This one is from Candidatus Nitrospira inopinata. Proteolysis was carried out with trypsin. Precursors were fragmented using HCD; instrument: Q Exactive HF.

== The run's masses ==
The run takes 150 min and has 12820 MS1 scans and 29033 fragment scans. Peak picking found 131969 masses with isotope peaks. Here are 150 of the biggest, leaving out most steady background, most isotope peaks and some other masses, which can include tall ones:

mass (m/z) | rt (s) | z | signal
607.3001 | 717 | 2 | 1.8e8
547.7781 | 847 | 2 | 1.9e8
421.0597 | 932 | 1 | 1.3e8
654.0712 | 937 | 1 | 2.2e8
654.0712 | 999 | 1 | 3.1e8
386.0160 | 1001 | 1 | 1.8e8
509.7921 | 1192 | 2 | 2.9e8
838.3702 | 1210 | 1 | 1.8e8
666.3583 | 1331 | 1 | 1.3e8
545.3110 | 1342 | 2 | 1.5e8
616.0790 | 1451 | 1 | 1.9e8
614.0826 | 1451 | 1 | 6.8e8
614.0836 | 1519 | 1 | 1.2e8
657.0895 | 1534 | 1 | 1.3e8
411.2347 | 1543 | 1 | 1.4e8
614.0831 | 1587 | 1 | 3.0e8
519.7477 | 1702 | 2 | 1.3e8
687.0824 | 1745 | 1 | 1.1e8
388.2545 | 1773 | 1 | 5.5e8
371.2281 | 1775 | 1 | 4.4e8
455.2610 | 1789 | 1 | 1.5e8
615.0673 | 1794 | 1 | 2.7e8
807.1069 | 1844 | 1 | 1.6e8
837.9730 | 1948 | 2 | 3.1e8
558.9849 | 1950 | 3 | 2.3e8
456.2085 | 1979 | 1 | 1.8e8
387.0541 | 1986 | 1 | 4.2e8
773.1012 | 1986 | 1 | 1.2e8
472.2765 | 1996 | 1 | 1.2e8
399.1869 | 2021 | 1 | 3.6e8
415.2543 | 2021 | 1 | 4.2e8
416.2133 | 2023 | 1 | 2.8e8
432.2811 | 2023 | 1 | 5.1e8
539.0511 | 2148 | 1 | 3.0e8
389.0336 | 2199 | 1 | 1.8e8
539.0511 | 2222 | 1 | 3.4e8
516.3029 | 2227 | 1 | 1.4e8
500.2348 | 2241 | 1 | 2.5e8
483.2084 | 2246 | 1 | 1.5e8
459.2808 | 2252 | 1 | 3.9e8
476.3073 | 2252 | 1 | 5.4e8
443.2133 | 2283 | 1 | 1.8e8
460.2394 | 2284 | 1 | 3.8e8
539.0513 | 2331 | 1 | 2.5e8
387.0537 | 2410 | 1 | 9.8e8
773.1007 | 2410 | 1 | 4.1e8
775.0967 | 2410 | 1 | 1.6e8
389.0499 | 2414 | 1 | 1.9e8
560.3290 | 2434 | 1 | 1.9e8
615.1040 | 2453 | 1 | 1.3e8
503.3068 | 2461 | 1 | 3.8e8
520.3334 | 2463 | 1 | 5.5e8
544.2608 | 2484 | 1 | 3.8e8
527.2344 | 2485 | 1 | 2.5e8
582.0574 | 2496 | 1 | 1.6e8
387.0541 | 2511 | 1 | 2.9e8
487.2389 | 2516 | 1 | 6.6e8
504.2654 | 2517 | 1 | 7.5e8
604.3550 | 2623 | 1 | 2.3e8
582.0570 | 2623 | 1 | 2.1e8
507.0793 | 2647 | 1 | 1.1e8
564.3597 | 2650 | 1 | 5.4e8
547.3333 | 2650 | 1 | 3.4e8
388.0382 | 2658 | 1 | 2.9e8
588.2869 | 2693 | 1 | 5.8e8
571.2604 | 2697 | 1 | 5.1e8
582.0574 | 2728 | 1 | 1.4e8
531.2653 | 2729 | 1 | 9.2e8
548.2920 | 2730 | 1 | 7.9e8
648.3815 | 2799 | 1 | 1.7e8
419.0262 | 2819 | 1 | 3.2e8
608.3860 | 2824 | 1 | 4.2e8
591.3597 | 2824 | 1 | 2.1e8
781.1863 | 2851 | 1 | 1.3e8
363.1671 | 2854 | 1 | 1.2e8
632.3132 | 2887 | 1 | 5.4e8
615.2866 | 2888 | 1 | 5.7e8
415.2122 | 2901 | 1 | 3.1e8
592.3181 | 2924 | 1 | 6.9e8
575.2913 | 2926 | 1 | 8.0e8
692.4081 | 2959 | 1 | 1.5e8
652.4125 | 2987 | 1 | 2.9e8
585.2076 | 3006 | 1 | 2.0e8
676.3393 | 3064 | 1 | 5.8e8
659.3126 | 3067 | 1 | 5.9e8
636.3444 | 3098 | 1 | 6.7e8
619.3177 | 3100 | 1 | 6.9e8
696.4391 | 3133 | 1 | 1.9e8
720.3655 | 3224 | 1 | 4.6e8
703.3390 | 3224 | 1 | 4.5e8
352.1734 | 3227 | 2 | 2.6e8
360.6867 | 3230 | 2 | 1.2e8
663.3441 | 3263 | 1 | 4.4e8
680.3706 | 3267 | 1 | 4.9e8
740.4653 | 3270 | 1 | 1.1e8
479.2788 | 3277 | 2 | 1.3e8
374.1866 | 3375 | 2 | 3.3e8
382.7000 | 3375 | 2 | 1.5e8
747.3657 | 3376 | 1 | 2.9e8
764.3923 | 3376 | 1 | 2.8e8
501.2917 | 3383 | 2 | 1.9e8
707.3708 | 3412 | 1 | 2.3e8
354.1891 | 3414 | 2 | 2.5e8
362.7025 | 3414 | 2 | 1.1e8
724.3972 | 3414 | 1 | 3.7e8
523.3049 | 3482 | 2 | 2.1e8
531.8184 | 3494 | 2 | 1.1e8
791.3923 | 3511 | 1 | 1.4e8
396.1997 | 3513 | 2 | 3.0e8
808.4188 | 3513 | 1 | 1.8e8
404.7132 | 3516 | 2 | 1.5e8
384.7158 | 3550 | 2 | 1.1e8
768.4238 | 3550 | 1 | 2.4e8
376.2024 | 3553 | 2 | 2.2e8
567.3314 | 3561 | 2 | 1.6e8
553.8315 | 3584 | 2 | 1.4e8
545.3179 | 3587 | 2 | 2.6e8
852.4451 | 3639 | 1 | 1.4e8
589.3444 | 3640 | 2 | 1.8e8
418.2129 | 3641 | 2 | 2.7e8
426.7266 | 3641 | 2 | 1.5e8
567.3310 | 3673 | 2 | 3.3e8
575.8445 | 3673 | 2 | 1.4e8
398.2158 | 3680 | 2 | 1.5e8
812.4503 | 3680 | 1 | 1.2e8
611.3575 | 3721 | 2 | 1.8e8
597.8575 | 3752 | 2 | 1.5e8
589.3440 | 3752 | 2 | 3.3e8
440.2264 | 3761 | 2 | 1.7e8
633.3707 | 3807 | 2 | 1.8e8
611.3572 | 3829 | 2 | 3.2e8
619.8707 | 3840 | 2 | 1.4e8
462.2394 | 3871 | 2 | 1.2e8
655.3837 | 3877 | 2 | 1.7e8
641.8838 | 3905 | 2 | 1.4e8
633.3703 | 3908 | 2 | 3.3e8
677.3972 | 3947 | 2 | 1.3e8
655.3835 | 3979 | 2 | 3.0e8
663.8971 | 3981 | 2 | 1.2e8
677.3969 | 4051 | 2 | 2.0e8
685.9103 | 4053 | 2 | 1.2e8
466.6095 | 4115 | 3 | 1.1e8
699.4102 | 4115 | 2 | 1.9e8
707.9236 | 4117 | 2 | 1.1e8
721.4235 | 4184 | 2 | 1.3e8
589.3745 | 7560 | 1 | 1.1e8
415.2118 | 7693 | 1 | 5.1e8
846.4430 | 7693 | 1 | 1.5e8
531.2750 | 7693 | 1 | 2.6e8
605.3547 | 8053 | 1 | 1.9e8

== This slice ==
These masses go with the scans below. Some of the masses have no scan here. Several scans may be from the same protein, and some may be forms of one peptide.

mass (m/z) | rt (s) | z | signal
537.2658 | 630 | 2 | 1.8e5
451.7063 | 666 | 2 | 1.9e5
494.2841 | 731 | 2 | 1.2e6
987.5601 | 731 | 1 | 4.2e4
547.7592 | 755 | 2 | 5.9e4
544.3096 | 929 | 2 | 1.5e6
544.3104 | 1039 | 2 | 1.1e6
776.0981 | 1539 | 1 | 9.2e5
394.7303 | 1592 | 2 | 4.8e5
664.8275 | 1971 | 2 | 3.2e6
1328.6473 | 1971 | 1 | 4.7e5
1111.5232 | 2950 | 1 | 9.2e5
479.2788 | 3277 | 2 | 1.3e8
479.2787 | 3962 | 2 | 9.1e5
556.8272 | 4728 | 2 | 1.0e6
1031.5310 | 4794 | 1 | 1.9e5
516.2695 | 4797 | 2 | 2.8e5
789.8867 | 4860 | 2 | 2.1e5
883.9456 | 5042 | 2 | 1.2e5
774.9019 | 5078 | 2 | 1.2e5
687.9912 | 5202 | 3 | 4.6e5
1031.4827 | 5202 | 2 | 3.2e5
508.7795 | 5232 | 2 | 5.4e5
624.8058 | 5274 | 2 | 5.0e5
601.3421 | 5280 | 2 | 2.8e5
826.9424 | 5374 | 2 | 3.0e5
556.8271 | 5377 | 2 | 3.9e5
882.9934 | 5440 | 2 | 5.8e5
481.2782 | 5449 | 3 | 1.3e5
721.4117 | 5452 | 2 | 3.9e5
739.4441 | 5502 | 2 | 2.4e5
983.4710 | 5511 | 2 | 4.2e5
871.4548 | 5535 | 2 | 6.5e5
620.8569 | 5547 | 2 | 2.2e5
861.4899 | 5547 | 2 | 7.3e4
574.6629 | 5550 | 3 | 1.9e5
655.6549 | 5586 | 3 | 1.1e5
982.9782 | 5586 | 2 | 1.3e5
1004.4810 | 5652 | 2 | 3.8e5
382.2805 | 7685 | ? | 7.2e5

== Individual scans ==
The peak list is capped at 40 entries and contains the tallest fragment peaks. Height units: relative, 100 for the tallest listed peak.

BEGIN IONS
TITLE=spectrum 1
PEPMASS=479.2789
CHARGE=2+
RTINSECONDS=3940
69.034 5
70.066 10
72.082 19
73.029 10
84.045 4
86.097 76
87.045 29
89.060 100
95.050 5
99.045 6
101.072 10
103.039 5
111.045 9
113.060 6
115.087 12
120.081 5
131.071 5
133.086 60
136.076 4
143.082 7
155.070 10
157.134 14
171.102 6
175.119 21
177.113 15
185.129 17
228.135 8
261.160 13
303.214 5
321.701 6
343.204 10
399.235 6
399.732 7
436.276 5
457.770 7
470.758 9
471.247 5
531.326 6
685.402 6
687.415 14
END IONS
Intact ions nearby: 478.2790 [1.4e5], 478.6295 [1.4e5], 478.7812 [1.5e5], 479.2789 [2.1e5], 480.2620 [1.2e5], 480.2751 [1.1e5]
Peak labels:
175.119 y1
303.214 y2
531.326 y4
687.415 y6
143.082 b1
399.235 y7-H2O²⁺
399.732 y7-NH3²⁺
115.087 a1
72.082 immonium V
84.045 immonium E-H2O
101.072 immonium Q
Candidate: (+43.01)-VQGVVEKR, probability 75% or another sequence or form, probability 25%

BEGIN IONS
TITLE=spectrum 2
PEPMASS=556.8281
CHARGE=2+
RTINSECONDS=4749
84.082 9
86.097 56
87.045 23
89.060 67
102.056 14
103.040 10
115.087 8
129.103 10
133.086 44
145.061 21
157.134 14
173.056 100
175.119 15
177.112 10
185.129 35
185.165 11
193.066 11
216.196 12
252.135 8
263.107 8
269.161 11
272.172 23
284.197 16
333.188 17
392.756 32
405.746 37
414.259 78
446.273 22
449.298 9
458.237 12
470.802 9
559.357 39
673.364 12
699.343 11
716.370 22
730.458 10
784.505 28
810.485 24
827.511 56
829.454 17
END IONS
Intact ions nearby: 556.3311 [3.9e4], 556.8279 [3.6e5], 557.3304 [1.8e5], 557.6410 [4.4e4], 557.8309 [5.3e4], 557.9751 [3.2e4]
Peak labels:
175.119 y1
272.172 y2
458.237 y4
716.370 y6
829.454 y7
185.129 b2
284.197 b3
699.343 y6-NH3
157.134 a2
86.097 immonium L/I
102.056 immonium E
Candidate: LAVLSK(+43.01)GEPR, probability 90%

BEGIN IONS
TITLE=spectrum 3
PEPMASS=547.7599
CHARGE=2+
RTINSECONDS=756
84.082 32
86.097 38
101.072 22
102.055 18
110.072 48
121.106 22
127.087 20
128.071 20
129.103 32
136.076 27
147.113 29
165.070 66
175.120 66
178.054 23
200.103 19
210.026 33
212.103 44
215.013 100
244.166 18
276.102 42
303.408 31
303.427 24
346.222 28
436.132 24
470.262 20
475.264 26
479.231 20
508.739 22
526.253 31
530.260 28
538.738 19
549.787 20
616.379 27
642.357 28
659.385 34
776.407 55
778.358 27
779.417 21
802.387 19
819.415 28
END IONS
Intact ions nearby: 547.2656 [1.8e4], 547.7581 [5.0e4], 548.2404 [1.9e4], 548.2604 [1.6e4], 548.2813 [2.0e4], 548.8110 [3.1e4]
Peak labels:
175.120 y1
346.222 y2
475.264 y3
659.385 y5
819.415 y6
276.102 b2
436.132 b3
642.357 y5-NH3
802.387 y6-NH3
212.103 b2-CH4SO
86.097 immonium L/I
101.072 immonium Q
102.055 immonium E
Candidate: M(+15.99)QC(+57.02)ALEK(+43.01)R, probability 90%

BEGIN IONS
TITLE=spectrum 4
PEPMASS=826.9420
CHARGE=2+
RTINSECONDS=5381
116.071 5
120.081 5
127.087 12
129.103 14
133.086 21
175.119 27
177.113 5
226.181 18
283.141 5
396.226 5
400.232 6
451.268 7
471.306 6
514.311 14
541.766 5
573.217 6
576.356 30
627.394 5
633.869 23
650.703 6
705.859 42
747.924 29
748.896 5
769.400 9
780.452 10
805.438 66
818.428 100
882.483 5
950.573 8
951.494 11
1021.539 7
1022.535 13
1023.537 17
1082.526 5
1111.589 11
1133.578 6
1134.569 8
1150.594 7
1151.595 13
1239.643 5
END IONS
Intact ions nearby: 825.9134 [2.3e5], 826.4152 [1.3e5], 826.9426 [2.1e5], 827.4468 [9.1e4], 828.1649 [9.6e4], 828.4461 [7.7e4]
Peak labels:
175.119 y1
769.400 y7
882.483 y8
1111.589 y10
1239.643 y11
748.896 y14²⁺
283.141 b3-H2O
396.226 b4-H2O
129.103 a1
818.428 p-NH3²⁺
Candidate: (+43.01)-LGSLQTQLSHGAIER, probability 35% or another sequence or form, probability 65%

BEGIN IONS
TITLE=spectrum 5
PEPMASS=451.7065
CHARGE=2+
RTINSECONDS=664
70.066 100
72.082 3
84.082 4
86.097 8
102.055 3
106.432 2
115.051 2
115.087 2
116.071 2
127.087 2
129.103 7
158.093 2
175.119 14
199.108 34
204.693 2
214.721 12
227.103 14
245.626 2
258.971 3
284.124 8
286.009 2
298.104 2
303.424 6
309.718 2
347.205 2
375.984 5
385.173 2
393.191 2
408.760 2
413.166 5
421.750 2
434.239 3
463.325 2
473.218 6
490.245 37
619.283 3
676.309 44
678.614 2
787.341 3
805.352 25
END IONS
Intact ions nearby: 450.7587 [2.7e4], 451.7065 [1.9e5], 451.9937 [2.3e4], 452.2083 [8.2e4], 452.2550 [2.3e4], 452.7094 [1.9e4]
Peak labels:
175.119 y1
393.191 y3
490.245 y4
245.626 y4²⁺
619.283 y5
676.309 y6
805.352 y7
227.103 b2
284.124 b3
413.166 b4
158.093 y1-NH3
473.218 y4-NH3
787.341 y7-H2O
199.108 a2
385.173 a4
70.066 immonium P
102.055 immonium E
Candidate: PEGEPSMR, probability 99%

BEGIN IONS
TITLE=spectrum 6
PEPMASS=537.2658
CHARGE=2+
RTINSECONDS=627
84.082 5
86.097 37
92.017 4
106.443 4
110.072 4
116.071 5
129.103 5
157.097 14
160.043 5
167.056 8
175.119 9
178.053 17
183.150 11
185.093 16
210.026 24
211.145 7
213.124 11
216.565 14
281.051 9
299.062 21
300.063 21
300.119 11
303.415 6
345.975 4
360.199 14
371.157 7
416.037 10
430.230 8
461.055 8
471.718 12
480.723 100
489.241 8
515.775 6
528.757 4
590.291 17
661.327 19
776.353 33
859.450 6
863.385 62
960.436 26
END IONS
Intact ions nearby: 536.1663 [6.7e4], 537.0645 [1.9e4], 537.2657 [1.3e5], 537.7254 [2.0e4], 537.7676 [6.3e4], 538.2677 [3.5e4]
Peak labels:
175.119 y1
360.199 y3
489.241 y4
590.291 y5
661.327 y6
776.353 y7
863.385 y8
960.436 y9
480.723 y9²⁺
211.145 b2
471.718 y9-H2O²⁺
183.150 a2
528.757 p-NH3²⁺
157.097 internal PS-CO
185.093 internal PS
300.119 internal PSD
371.157 internal PSDA
86.097 immonium L/I
Candidate: IPSDATEGQR, probability 99%

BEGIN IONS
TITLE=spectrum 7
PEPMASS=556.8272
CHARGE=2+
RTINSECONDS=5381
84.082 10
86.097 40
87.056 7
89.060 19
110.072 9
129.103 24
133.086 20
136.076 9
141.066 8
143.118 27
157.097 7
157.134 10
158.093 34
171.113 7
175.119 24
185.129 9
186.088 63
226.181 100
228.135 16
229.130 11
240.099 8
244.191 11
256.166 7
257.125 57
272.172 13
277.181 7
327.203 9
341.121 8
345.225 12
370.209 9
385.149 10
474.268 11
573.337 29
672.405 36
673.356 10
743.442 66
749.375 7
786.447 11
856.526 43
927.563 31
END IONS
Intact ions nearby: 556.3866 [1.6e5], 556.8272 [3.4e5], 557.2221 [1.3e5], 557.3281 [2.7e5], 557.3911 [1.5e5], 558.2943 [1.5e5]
Peak labels:
175.119 y1
272.172 y2
786.447 y7
157.097 b1
228.135 b2
327.203 b3
158.093 y1-NH3
129.103 a1
84.082 immonium K-NH3
86.097 immonium L/I
Candidate: (+43.01)-LAVLSKGEPR, probability 80% or another sequence or form, probability 20%

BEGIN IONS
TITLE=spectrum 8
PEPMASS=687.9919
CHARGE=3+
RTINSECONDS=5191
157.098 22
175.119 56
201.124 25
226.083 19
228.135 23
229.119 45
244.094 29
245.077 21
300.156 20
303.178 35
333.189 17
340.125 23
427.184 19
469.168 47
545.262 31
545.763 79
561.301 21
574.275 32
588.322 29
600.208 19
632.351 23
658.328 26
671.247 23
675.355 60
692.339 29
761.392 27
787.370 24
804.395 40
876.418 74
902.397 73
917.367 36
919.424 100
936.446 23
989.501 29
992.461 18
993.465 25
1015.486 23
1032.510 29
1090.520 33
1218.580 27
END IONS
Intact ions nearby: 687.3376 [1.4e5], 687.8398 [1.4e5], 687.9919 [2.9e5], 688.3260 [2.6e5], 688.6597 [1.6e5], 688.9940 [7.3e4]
Peak labels:
175.119 y1
303.178 y2
588.322 y4
675.355 y5
804.395 y6
919.424 y7
1032.510 y8
244.094 b2
917.367 b8
658.328 y5-NH3
787.370 y6-NH3
902.397 y7-NH3
1015.486 y8-NH3
226.083 b2-H2O
340.125 b3-H2O
469.168 b4-H2O
600.208 b5-H2O
671.247 b6-H2O
201.124 internal LD-CO
229.119 internal LD
245.077 internal DE
300.156 internal ALD
Candidate: ENNEMALDLLDESNK(+43.01)QR, probability 90%

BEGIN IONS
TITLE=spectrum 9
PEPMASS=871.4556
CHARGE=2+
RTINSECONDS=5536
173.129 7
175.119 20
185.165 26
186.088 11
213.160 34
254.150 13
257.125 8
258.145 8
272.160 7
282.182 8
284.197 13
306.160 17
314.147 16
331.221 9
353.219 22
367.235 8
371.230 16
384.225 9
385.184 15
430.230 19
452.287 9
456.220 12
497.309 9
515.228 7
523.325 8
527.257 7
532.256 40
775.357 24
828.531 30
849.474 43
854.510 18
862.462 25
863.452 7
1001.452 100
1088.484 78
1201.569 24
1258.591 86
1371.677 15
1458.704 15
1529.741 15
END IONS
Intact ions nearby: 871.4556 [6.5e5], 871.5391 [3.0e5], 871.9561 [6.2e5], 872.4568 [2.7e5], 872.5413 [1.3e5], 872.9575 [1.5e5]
Peak labels:
175.119 y1
306.160 y2
532.256 y4
775.357 y6
1001.452 y8
1088.484 y9
1201.569 y10
1258.591 y11
1371.677 y12
1458.704 y13
1529.741 y14
213.160 b2
284.197 b3
371.230 b4
515.228 y4-NH3
353.219 b4-H2O
523.325 b6-H2O
185.165 a2
254.150 internal LAS-H2O
258.145 internal SLG
272.160 internal LAS
Candidate: VLASLGLSPEGWPEMR, probability 99%

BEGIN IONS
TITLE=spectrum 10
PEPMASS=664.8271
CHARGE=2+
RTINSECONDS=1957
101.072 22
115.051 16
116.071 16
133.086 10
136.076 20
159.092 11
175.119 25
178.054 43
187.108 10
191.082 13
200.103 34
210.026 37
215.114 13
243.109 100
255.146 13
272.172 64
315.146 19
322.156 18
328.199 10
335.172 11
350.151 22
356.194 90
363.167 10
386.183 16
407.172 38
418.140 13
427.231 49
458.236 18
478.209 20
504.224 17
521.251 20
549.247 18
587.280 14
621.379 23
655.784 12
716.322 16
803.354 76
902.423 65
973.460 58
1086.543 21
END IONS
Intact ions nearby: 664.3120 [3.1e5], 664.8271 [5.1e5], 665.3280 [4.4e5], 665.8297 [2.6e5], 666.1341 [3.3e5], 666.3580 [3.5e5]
Peak labels:
175.119 y1
272.172 y2
458.236 y4
587.280 y5
716.322 y6
803.354 y7
902.423 y8
973.460 y9
1086.543 y10
115.051 b1
243.109 b2
356.194 b3
427.231 b4
255.146 y2-NH3
350.151 y6-NH3²⁺
215.114 a2
328.199 a3
187.108 internal VS
101.072 immonium Q
Candidate: (+43.01)-AQLAVSEEGEPR, probability 90%

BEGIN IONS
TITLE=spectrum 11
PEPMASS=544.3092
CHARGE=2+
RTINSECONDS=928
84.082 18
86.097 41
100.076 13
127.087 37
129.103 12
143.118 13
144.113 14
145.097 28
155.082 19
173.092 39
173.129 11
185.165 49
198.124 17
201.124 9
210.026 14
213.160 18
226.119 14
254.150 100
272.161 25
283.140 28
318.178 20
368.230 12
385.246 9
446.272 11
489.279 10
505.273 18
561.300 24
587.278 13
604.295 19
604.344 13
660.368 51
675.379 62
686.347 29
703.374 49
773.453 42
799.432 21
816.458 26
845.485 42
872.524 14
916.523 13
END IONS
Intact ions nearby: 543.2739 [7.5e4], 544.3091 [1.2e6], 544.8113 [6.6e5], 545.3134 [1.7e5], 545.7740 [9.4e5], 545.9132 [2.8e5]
Peak labels:
318.178 y3
489.279 y4
703.374 y6
816.458 y7
173.092 b2
272.161 b3
385.246 b4
129.103 y1-H2O
587.278 y5-NH3
686.347 y6-NH3
799.432 y7-NH3
155.082 b2-H2O
254.150 b3-H2O
145.097 a2
173.129 internal TV-CO
185.165 internal VI-CO
201.124 internal TV
213.160 internal VI
84.082 immonium K-NH3
86.097 immonium L/I
Candidate: ATVIVDK(+43.01)NGK, probability 90%

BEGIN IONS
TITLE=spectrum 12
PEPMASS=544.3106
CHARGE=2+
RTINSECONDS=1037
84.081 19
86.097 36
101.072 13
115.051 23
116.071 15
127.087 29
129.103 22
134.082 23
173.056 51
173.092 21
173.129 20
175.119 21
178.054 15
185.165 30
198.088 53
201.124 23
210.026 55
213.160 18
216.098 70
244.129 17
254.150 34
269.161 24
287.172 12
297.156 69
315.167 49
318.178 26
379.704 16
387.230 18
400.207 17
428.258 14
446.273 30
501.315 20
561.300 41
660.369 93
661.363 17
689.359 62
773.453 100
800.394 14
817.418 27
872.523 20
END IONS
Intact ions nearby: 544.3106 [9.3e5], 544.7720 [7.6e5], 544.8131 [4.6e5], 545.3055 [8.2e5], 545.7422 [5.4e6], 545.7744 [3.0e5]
Peak labels:
318.178 y3
446.273 y4
561.300 y5
660.369 y6
773.453 y7
387.230 y7²⁺
872.523 y8
115.051 b1
216.098 b2
315.167 b3
129.103 y1-H2O
198.088 b2-H2O
297.156 b3-H2O
287.172 a3
173.129 internal TV-CO
185.165 internal VI-CO
201.124 internal TV
213.160 internal VI
244.129 internal DK
84.081 immonium K-NH3
86.097 immonium L/I
Candidate: (+43.01)-ATVIVDKNGK, probability 80% or another sequence or form, probability 20%

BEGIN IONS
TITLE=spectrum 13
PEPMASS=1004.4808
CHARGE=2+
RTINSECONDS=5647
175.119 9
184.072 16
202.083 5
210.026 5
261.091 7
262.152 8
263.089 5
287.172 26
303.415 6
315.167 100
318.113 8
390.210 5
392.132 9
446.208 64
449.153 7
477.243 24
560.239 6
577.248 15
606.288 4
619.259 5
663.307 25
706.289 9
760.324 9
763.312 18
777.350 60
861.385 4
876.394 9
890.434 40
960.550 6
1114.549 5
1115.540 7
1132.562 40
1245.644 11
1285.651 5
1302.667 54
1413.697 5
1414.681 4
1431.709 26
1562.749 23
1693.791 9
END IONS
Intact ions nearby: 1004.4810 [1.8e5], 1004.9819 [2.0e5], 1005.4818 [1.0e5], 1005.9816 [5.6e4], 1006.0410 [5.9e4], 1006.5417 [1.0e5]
Peak labels:
175.119 y1
262.152 y2
390.210 y3
477.243 y4
606.288 y5
663.307 y6
777.350 y7
890.434 y8
1132.562 y10
1245.644 y11
1302.667 y12
1431.709 y13
1562.749 y14
1693.791 y15
202.083 b2
315.167 b3
446.208 b4
577.248 b5
706.289 b6
763.312 b7
876.394 b8
760.324 y7-NH3
1114.549 y10-H2O
1115.540 y10-NH3
1285.651 y12-NH3
1413.697 y13-H2O
1414.681 y13-NH3
184.072 b2-H2O
287.172 a3
261.091 internal ME
263.089 internal MM
318.113 internal MEG
392.132 internal MME
449.153 internal MMEG
Candidate: (+43.01)-TGLMMEGLELINGESQSR, probability 90%

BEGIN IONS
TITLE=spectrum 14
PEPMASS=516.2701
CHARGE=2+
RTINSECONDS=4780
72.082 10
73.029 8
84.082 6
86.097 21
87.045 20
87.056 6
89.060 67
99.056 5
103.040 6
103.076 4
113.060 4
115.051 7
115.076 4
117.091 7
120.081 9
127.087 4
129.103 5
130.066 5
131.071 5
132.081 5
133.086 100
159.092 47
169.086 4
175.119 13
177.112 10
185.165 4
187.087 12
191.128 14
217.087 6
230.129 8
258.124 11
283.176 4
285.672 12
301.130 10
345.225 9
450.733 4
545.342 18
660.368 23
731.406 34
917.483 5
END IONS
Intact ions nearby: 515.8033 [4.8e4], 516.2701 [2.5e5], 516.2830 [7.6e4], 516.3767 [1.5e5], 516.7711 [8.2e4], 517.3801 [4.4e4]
Peak labels:
175.119 y1
345.225 y3
545.342 y5
660.368 y6
731.406 y7
917.483 y8
115.051 b1
301.130 b2
450.733 y8-NH3²⁺
87.056 a1
86.097 immonium L/I
159.092 immonium W
Candidate: (+43.01)-AWADSLGLR, probability 90%

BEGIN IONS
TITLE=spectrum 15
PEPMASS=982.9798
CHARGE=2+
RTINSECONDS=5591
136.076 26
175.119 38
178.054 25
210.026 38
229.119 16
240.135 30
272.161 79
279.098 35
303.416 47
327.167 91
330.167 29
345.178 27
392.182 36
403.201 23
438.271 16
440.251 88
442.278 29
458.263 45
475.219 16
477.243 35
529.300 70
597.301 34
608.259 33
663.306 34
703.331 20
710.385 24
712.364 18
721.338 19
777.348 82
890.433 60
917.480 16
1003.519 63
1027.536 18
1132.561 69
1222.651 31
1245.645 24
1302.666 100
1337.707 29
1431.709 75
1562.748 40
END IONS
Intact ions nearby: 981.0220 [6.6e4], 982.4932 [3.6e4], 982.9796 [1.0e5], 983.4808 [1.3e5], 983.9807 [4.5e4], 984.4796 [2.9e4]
Against scan 13, the neutral mass is about 43.00 Da lighter. Recurring here: that scan's y4, y6, y7, y8, y10, y11, y13 and y14. Shifted by that mass: that scan's b3 to 272.161, b4 to 403.201.
Peak labels:
175.119 y1
477.243 y4
663.306 y6
777.348 y7
890.433 y8
1003.519 y9
1132.561 y10
1245.645 y11
1431.709 y13
1562.748 y14
272.161 b3
403.201 b4
Candidate: TGLMMEGLELINGESQSR, probability 99%

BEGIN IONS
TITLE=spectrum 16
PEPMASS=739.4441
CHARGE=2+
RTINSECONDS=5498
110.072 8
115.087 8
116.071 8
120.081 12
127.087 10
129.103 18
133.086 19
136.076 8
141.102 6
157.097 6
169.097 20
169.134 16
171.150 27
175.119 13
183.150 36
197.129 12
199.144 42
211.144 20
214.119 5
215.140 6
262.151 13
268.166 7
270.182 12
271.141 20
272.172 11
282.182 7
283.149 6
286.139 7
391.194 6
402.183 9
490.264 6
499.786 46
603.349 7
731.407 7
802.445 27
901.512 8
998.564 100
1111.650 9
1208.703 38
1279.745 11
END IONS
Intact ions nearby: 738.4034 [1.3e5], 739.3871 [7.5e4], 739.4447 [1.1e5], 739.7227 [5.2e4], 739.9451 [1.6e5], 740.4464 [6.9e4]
Peak labels:
175.119 y1
262.151 y2
391.194 y3
490.264 y4
603.349 y5
731.407 y6
802.445 y7
901.512 y8
998.564 y9
499.786 y9²⁺
1111.650 y10
1208.703 y11
1279.745 y12
199.144 b2
270.182 b3
171.150 a2
141.102 internal AP-CO
169.097 internal AP
169.134 internal PV-CO
183.150 internal PL-CO
197.129 internal PV
211.144 internal PL
268.166 internal VAP
282.182 internal APL
Candidate: VVAPLPVAQLVESR, probability 99%

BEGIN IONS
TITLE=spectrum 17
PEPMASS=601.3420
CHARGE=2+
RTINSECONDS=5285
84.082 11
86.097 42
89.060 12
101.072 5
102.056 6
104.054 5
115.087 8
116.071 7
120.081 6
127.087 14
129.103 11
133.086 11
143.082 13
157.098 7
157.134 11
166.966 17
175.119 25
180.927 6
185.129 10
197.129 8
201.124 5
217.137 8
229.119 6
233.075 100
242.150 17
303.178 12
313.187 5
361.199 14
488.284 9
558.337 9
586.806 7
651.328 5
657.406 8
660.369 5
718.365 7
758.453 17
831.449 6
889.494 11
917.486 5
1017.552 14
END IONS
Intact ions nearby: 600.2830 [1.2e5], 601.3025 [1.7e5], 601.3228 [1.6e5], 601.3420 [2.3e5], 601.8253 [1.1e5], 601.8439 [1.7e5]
Peak labels:
175.119 y1
558.337 y5
657.406 y6
758.453 y7
889.494 y8
1017.552 y10
185.129 b2
242.150 b3
313.187 b4
157.134 a2
86.097 immonium L/I
101.072 immonium Q
104.054 immonium M
Candidate: LAGAMTVAQIAR, probability 99%

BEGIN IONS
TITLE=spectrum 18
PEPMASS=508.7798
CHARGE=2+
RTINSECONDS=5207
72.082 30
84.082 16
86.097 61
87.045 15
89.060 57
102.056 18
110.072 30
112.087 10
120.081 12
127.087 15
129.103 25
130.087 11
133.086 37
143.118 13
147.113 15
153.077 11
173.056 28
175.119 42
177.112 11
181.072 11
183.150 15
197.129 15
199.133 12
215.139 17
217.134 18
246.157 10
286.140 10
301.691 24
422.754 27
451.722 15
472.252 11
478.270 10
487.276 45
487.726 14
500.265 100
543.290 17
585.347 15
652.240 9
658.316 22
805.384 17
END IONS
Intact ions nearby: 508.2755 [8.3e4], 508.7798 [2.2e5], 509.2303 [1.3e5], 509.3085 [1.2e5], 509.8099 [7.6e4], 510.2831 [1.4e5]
Peak labels:
175.119 y1
301.691 y5²⁺
422.754 y7²⁺
173.056 b1
286.140 b2
585.347 y5-NH3
500.265 p-NH3²⁺
86.097 immonium L/I
102.056 immonium E
112.087 immonium R-NH3
Candidate: (+43.01)-ELESALRR, probability 85% or another sequence or form, probability 15%

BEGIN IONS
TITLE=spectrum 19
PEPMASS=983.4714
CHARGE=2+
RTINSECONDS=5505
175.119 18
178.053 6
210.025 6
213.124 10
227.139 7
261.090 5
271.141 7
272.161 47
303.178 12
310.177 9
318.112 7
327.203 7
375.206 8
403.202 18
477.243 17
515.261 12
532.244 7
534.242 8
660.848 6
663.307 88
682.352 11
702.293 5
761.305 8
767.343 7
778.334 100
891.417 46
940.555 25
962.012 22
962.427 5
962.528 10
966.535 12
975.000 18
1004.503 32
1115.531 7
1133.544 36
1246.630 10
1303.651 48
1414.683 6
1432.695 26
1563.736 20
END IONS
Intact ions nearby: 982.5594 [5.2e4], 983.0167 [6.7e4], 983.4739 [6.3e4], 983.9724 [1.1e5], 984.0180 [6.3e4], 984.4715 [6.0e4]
Compared with scan 15, the neutral mass is about 0.98 Da heavier. Shared peaks include scan 15's b3, b4, y1, y4 and y6. Moved by the same mass: that scan's y7 to 778.334, y8 to 891.417, y9 to 1004.503, y10 to 1133.544, y11 to 1246.630.
Peak labels:
175.119 y1
477.243 y4
663.307 y6
778.334 y7
891.417 y8
1004.503 y9
1133.544 y10
1246.630 y11
1432.695 y13
1563.736 y14
272.161 b3
403.202 b4
534.242 b5
962.427 b9
761.305 y7-NH3
1115.531 y10-H2O
1414.683 y13-H2O
702.293 b7-H2O
375.206 a4
261.090 internal ME
318.112 internal MEG
Candidate: TGLMMEGLELIN(+0.98)GESQSR, probability 99%

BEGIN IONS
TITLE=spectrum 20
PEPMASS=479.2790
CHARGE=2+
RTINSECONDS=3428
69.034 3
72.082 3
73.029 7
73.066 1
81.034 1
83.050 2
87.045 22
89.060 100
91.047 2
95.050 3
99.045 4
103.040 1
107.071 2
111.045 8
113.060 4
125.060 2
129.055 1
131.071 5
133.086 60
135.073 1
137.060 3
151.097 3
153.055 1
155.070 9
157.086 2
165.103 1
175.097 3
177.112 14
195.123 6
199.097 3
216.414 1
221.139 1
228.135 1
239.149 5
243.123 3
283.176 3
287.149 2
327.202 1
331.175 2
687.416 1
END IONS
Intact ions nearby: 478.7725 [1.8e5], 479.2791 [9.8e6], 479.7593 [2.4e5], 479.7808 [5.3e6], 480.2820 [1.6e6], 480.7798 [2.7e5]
Peak labels: none
Candidate: no confident match

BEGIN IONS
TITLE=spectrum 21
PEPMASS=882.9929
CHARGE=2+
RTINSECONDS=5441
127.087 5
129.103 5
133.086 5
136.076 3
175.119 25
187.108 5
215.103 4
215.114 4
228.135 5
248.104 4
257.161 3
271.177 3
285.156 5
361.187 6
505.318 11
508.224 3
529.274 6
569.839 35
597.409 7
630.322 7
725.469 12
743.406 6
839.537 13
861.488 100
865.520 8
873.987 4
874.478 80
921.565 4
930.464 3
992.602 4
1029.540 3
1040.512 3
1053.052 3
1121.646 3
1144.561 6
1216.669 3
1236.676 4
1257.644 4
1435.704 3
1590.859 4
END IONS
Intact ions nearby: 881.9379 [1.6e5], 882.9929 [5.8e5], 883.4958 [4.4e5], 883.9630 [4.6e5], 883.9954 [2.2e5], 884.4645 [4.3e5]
Peak labels:
175.119 y1
725.469 y6
505.318 y9²⁺
569.839 y10²⁺
285.156 b3
1040.512 b10
1590.859 b15
271.177 y2-NH3
921.565 y8-NH3
992.602 y9-NH3
1121.646 y10-NH3
1236.676 y11-NH3
257.161 a3
873.987 p-H2O²⁺
874.478 p-NH3²⁺
228.135 internal LN
Candidate: (+43.01)-AGLNLDEAGRPNLILR, probability 35% or another sequence or form, probability 65%

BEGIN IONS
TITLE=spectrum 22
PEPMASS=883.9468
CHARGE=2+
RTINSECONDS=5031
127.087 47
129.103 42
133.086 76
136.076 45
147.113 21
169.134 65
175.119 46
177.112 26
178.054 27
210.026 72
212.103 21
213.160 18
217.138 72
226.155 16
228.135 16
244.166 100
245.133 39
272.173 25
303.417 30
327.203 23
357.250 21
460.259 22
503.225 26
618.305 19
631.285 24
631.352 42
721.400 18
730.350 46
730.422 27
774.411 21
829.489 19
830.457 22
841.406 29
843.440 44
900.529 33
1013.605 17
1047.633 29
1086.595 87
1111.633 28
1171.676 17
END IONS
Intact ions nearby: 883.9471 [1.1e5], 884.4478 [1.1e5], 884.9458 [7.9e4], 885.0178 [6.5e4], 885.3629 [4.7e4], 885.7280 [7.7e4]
Peak labels:
147.113 y1
244.166 y2
357.250 y3
1086.595 y9
245.133 b2
129.103 y1-H2O
226.155 y2-H2O
217.138 a2
503.225 internal PNYQ
631.285 internal PNYQQ
730.350 internal PNYQQV
136.076 immonium Y
Candidate: LMEGSYPNYQQVIPK, probability 90%

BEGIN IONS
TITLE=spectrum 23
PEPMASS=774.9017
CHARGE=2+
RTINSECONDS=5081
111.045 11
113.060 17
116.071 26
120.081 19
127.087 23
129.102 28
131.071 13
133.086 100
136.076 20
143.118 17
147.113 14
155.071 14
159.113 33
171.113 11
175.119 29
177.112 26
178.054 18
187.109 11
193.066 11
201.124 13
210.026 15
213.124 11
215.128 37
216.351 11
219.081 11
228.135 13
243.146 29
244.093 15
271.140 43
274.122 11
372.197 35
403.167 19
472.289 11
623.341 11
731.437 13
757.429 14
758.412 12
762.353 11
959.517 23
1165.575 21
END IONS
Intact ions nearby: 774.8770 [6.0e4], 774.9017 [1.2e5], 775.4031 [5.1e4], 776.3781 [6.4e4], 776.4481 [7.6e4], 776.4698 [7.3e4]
Peak labels:
147.113 y1
623.341 y5
1165.575 y10
271.140 b3
129.102 y1-H2O
243.146 a3
136.076 immonium Y
Candidate: (+43.01)-GGIINEADLYEALK, probability 35% or another sequence or form, probability 65%

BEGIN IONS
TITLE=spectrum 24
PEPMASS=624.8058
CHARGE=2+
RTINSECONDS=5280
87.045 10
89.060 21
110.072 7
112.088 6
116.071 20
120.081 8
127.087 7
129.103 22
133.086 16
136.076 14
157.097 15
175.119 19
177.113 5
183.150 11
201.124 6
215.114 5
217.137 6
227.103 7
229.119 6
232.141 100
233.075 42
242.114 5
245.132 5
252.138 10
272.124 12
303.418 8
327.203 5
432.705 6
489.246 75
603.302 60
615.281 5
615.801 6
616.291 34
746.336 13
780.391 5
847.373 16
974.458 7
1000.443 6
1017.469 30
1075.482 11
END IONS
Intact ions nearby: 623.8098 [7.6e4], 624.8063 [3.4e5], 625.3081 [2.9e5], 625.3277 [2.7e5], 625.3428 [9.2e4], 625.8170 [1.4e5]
Peak labels:
175.119 y1
232.141 y2
432.705 y7²⁺
489.246 y8²⁺
157.097 b1
272.124 b2
746.336 b6
1017.469 b8
215.114 y2-NH3
615.281 y5-NH3
847.373 y7-NH3
1075.482 y9-NH3
1000.443 b8-NH3
129.103 a1
615.801 p-H2O²⁺
616.291 p-NH3²⁺
201.124 internal DL-CO
229.119 internal DL
112.088 immonium R-NH3
Candidate: (+43.01)-LDLTMERDGR, probability 85% or another sequence or form, probability 15%

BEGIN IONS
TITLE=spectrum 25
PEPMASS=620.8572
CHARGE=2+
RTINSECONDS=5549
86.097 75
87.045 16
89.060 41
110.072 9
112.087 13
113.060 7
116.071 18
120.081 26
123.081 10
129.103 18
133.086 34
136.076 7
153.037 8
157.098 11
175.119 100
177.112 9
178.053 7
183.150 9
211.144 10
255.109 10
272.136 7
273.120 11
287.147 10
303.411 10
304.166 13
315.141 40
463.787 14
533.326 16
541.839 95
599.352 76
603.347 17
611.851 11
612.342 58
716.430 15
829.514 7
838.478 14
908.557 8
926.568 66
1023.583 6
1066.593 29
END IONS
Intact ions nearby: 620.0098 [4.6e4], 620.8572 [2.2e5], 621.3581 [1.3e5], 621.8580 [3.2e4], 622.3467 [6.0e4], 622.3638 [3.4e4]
Peak labels:
175.119 y1
603.347 y5
716.430 y6
829.514 y7
926.568 y8
463.787 y8²⁺
541.839 y9²⁺
315.141 b2
838.478 b7
1066.593 b9
272.136 y2-H2O
273.120 y2-NH3
908.557 y8-H2O
533.326 y9-NH3²⁺
287.147 a2
611.851 p-H2O²⁺
612.342 p-NH3²⁺
183.150 internal PL-CO
211.144 internal PL
86.097 immonium L/I
112.087 immonium R-NH3
Candidate: (+43.01)-DRPLLSLIDR, probability 85% or another sequence or form, probability 15%

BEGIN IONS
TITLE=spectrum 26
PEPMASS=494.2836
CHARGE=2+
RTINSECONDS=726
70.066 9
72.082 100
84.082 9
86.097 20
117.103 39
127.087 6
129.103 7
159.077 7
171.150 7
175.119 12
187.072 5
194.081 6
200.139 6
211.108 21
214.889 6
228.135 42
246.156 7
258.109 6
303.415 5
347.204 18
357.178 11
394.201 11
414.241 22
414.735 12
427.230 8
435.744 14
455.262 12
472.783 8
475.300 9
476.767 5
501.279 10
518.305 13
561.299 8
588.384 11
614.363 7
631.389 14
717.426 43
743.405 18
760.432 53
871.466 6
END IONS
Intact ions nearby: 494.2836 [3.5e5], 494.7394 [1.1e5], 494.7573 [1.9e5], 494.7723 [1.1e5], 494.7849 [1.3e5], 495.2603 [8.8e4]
Peak labels:
175.119 y1
246.156 y2
347.204 y3
518.305 y4
631.389 y5
760.432 y6
228.135 b2
357.178 b3
501.279 y4-NH3
614.363 y5-NH3
743.405 y6-NH3
871.466 y7-NH3
435.744 y7-H2O²⁺
211.108 b2-NH3
200.139 a2
258.109 internal QE
72.082 immonium V
86.097 immonium L/I
Candidate: VQEIK(+43.01)TAR, probability 90%

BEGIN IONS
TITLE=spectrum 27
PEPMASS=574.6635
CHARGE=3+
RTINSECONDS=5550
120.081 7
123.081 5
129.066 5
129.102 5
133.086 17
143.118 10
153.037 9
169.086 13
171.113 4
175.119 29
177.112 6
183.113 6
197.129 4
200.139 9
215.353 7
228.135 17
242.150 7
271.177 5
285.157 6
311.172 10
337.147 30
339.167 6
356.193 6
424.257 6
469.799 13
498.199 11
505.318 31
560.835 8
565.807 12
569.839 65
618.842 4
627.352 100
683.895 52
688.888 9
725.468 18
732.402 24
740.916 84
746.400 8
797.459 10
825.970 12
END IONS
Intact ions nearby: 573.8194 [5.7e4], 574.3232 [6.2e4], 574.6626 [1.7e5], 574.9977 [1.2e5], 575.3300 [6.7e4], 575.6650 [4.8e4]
Peak labels:
175.119 y1
725.468 y6
469.799 y8²⁺
505.318 y9²⁺
569.839 y10²⁺
627.352 y11²⁺
683.895 y12²⁺
740.916 y13²⁺
797.459 y14²⁺
825.970 y15²⁺
129.066 b2
242.150 b3
356.193 b4
271.177 y2-NH3
560.835 y10-H2O²⁺
618.842 y11-NH3²⁺
732.402 y13-NH3²⁺
339.167 b4-NH3
143.118 internal GL-CO
171.113 internal GL
200.139 internal LN-CO
228.135 internal LN
285.157 internal GLN
Candidate: AGLNLDEAGRPNLILR, probability 99%

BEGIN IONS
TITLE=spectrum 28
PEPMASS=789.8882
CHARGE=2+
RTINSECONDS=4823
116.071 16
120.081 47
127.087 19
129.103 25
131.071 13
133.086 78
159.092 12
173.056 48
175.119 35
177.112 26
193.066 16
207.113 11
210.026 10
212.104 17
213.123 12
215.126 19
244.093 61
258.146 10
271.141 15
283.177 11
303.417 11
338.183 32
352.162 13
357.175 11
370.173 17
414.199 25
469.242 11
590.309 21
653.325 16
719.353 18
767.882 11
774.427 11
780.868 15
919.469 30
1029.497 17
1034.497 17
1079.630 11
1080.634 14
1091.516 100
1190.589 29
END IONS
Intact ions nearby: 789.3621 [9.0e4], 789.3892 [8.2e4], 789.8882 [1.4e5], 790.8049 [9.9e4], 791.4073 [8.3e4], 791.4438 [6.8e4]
Peak labels:
175.119 y1
590.309 y5
719.353 y6
919.469 y8
1034.497 y9
1091.516 y10
1190.589 y11
212.104 b3-H2O
370.173 b5-H2O
469.242 b6-H2O
780.868 p-NH3²⁺
258.146 internal GTV
Candidate: ASAGTVGDSLEAC(+57.02)LAR with an M+1 precursor, probability 90%

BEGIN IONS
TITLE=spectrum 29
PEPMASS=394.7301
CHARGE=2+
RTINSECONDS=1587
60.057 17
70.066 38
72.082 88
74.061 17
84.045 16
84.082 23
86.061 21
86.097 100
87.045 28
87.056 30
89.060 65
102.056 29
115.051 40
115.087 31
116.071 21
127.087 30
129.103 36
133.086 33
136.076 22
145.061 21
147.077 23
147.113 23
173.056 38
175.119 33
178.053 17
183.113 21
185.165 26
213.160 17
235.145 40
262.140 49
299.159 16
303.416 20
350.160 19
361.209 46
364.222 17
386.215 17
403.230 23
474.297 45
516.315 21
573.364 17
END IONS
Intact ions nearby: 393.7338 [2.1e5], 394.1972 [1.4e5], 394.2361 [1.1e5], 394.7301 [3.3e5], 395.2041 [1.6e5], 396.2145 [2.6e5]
Peak labels:
147.113 y1
262.140 y2
361.209 y3
474.297 y4
573.364 y5
115.051 b1
129.103 y1-H2O
87.056 a1
386.215 p-NH3²⁺
72.082 immonium V
74.061 immonium T
84.082 immonium K-NH3
86.097 immonium L/I
Candidate: (+43.01)-ATVIVDK, probability 85% or another sequence or form, probability 15%

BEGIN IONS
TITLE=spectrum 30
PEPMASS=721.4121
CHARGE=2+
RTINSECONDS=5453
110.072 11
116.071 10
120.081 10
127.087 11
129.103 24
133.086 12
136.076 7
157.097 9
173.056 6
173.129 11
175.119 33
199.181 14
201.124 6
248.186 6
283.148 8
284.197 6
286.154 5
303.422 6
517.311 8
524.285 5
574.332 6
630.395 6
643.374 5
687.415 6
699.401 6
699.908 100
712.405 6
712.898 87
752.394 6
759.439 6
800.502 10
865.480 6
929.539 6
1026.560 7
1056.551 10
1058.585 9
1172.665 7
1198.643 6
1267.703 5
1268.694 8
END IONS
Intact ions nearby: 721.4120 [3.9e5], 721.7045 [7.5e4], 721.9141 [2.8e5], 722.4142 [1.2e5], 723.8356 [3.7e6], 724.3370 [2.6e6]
Peak labels:
175.119 y1
574.332 y5
687.415 y6
800.502 y7
929.539 y8
1058.585 y9
157.097 b1
1026.560 b9
1267.703 b11
286.154 y2-NH3
1268.694 y11-NH3
129.103 a1
712.405 p-H2O²⁺
712.898 p-NH3²⁺
Candidate: (+43.01)-IAREELLTGLQR, probability 85% or another sequence or form, probability 15%

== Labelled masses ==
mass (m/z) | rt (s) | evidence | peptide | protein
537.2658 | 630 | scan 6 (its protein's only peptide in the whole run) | IPSDATEGQR | Lipoprotein (A0A0S4KP45) (rests on one peptide)
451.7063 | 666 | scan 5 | PEGEPSMR | Uncharacterized protein (A0A0S4KTF0)
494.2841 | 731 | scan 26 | VQEIK(+43.01)TAR | Peroxiredoxin (A0A0S4KMA8)
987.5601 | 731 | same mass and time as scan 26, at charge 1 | VQEIK(+43.01)TAR | Peroxiredoxin (A0A0S4KMA8)
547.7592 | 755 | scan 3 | M(+15.99)QC(+57.02)ALEK(+43.01)R | serA
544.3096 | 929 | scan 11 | ATVIVDK(+43.01)NGK | Peroxiredoxin (A0A0S4KMA8)
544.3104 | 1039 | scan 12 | (+43.01)-ATVIVDKNGK (uncertain) | Peroxiredoxin (A0A0S4KMA8), if the peptide is right
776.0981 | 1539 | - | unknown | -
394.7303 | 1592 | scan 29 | (+43.01)-ATVIVDK | Peroxiredoxin (A0A0S4KMA8)
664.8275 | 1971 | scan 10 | (+43.01)-AQLAVSEEGEPR | Uncharacterized protein (A0A0S4KTF0)
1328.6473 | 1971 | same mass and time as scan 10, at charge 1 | (+43.01)-AQLAVSEEGEPR | Uncharacterized protein (A0A0S4KTF0)
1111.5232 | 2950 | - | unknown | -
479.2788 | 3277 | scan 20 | probably a PEG-type polymer or detergent, in a series with steps of C2H4O | -
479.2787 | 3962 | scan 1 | (+43.01)-VQGVVEKR (uncertain) | dnaN, if the peptide is right
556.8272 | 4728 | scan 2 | LAVLSK(+43.01)GEPR | Uncharacterized protein (A0A0S4KTF0)
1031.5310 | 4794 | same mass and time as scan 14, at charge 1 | (+43.01)-AWADSLGLR | Peroxiredoxin (A0A0S4KMA8)
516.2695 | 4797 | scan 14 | (+43.01)-AWADSLGLR | Peroxiredoxin (A0A0S4KMA8)
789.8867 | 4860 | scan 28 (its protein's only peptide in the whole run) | ASAGTVGDSLEAC(+57.02)LAR with an M+1 precursor | Lipoprotein (A0A0S4KP45) (rests on one peptide)
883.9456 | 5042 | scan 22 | LMEGSYPNYQQVIPK | dnaN
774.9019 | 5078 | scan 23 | (+43.01)-GGIINEADLYEALK (only a guess) | serA, if the peptide is right
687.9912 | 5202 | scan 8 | ENNEMALDLLDESNK(+43.01)QR | Uncharacterized protein (A0A0S4KTF0)
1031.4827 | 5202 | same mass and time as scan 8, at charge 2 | ENNEMALDLLDESNK(+43.01)QR | Uncharacterized protein (A0A0S4KTF0)
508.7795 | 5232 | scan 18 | (+43.01)-ELESALRR | dnaN
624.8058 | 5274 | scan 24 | (+43.01)-LDLTMERDGR | Uncharacterized protein (A0A0S4KTF0)
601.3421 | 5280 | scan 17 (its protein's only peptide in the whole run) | LAGAMTVAQIAR | Beta-lactamase (A0A0S4KYM3) (rests on one peptide)
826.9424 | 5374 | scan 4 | (+43.01)-LGSLQTQLSHGAIER (only a guess) | serA, if the peptide is right
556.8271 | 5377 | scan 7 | (+43.01)-LAVLSKGEPR (uncertain) | Uncharacterized protein (A0A0S4KTF0), if the peptide is right
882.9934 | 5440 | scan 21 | (+43.01)-AGLNLDEAGRPNLILR (only a guess) | Uncharacterized protein (A0A0S4KTF0), if the peptide is right
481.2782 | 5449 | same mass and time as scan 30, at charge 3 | (+43.01)-IAREELLTGLQR | dnaN
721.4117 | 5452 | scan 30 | (+43.01)-IAREELLTGLQR | dnaN
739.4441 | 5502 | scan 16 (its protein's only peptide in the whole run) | VVAPLPVAQLVESR | pncB (rests on one peptide)
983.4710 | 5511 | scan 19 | TGLMMEGLELIN(+0.98)GESQSR | Uncharacterized protein (A0A0S4KTF0)
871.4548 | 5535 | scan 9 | VLASLGLSPEGWPEMR | Uncharacterized protein (A0A0S4KTF0)
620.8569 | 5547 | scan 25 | (+43.01)-DRPLLSLIDR | Uncharacterized protein (A0A0S4KTF0)
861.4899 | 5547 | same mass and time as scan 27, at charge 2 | AGLNLDEAGRPNLILR | Uncharacterized protein (A0A0S4KTF0)
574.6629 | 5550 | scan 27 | AGLNLDEAGRPNLILR | Uncharacterized protein (A0A0S4KTF0)
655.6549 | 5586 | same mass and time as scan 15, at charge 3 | TGLMMEGLELINGESQSR | Uncharacterized protein (A0A0S4KTF0)
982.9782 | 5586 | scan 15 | TGLMMEGLELINGESQSR | Uncharacterized protein (A0A0S4KTF0)
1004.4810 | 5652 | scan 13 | (+43.01)-TGLMMEGLELINGESQSR | Uncharacterized protein (A0A0S4KTF0)
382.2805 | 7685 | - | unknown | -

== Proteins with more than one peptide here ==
- Scans 2, 5, 8, 9, 10, 13, 15, 19, 24, 25 and 27: 9 peptides of Uncharacterized protein (NITINOP_0677, A0A0S4KTF0, Candidatus Nitrospira). These scans cover residues 61-72, 109-144, 197-214, 264-289, 324-340 and 347-354 of its 373 residues. Scans 7 and 21 may belong here too.
- Scans 6 and 28: 2 peptides of Lipoprotein (NITINOP_0559, A0A0S4KP45, Candidatus Nitrospira). These scans cover residues 104-129 of its 144 residues.
- Scans 11, 14, 26 and 29: 4 peptides of Peroxiredoxin (NITINOP_0519, A0A0S4KMA8, Candidatus Nitrospira). These scans cover residues 85-93, 121-130 and 136-143 of its 156 residues. Scan 12 may belong here too.
- Scans 18, 22 and 30: 3 peptides of Beta sliding clamp (dnaN, A0A0S4KQC7, Candidatus Nitrospira). These scans cover residues 7-18, 247-261 and 273-280 of its 377 residues. Scan 1 may belong here too.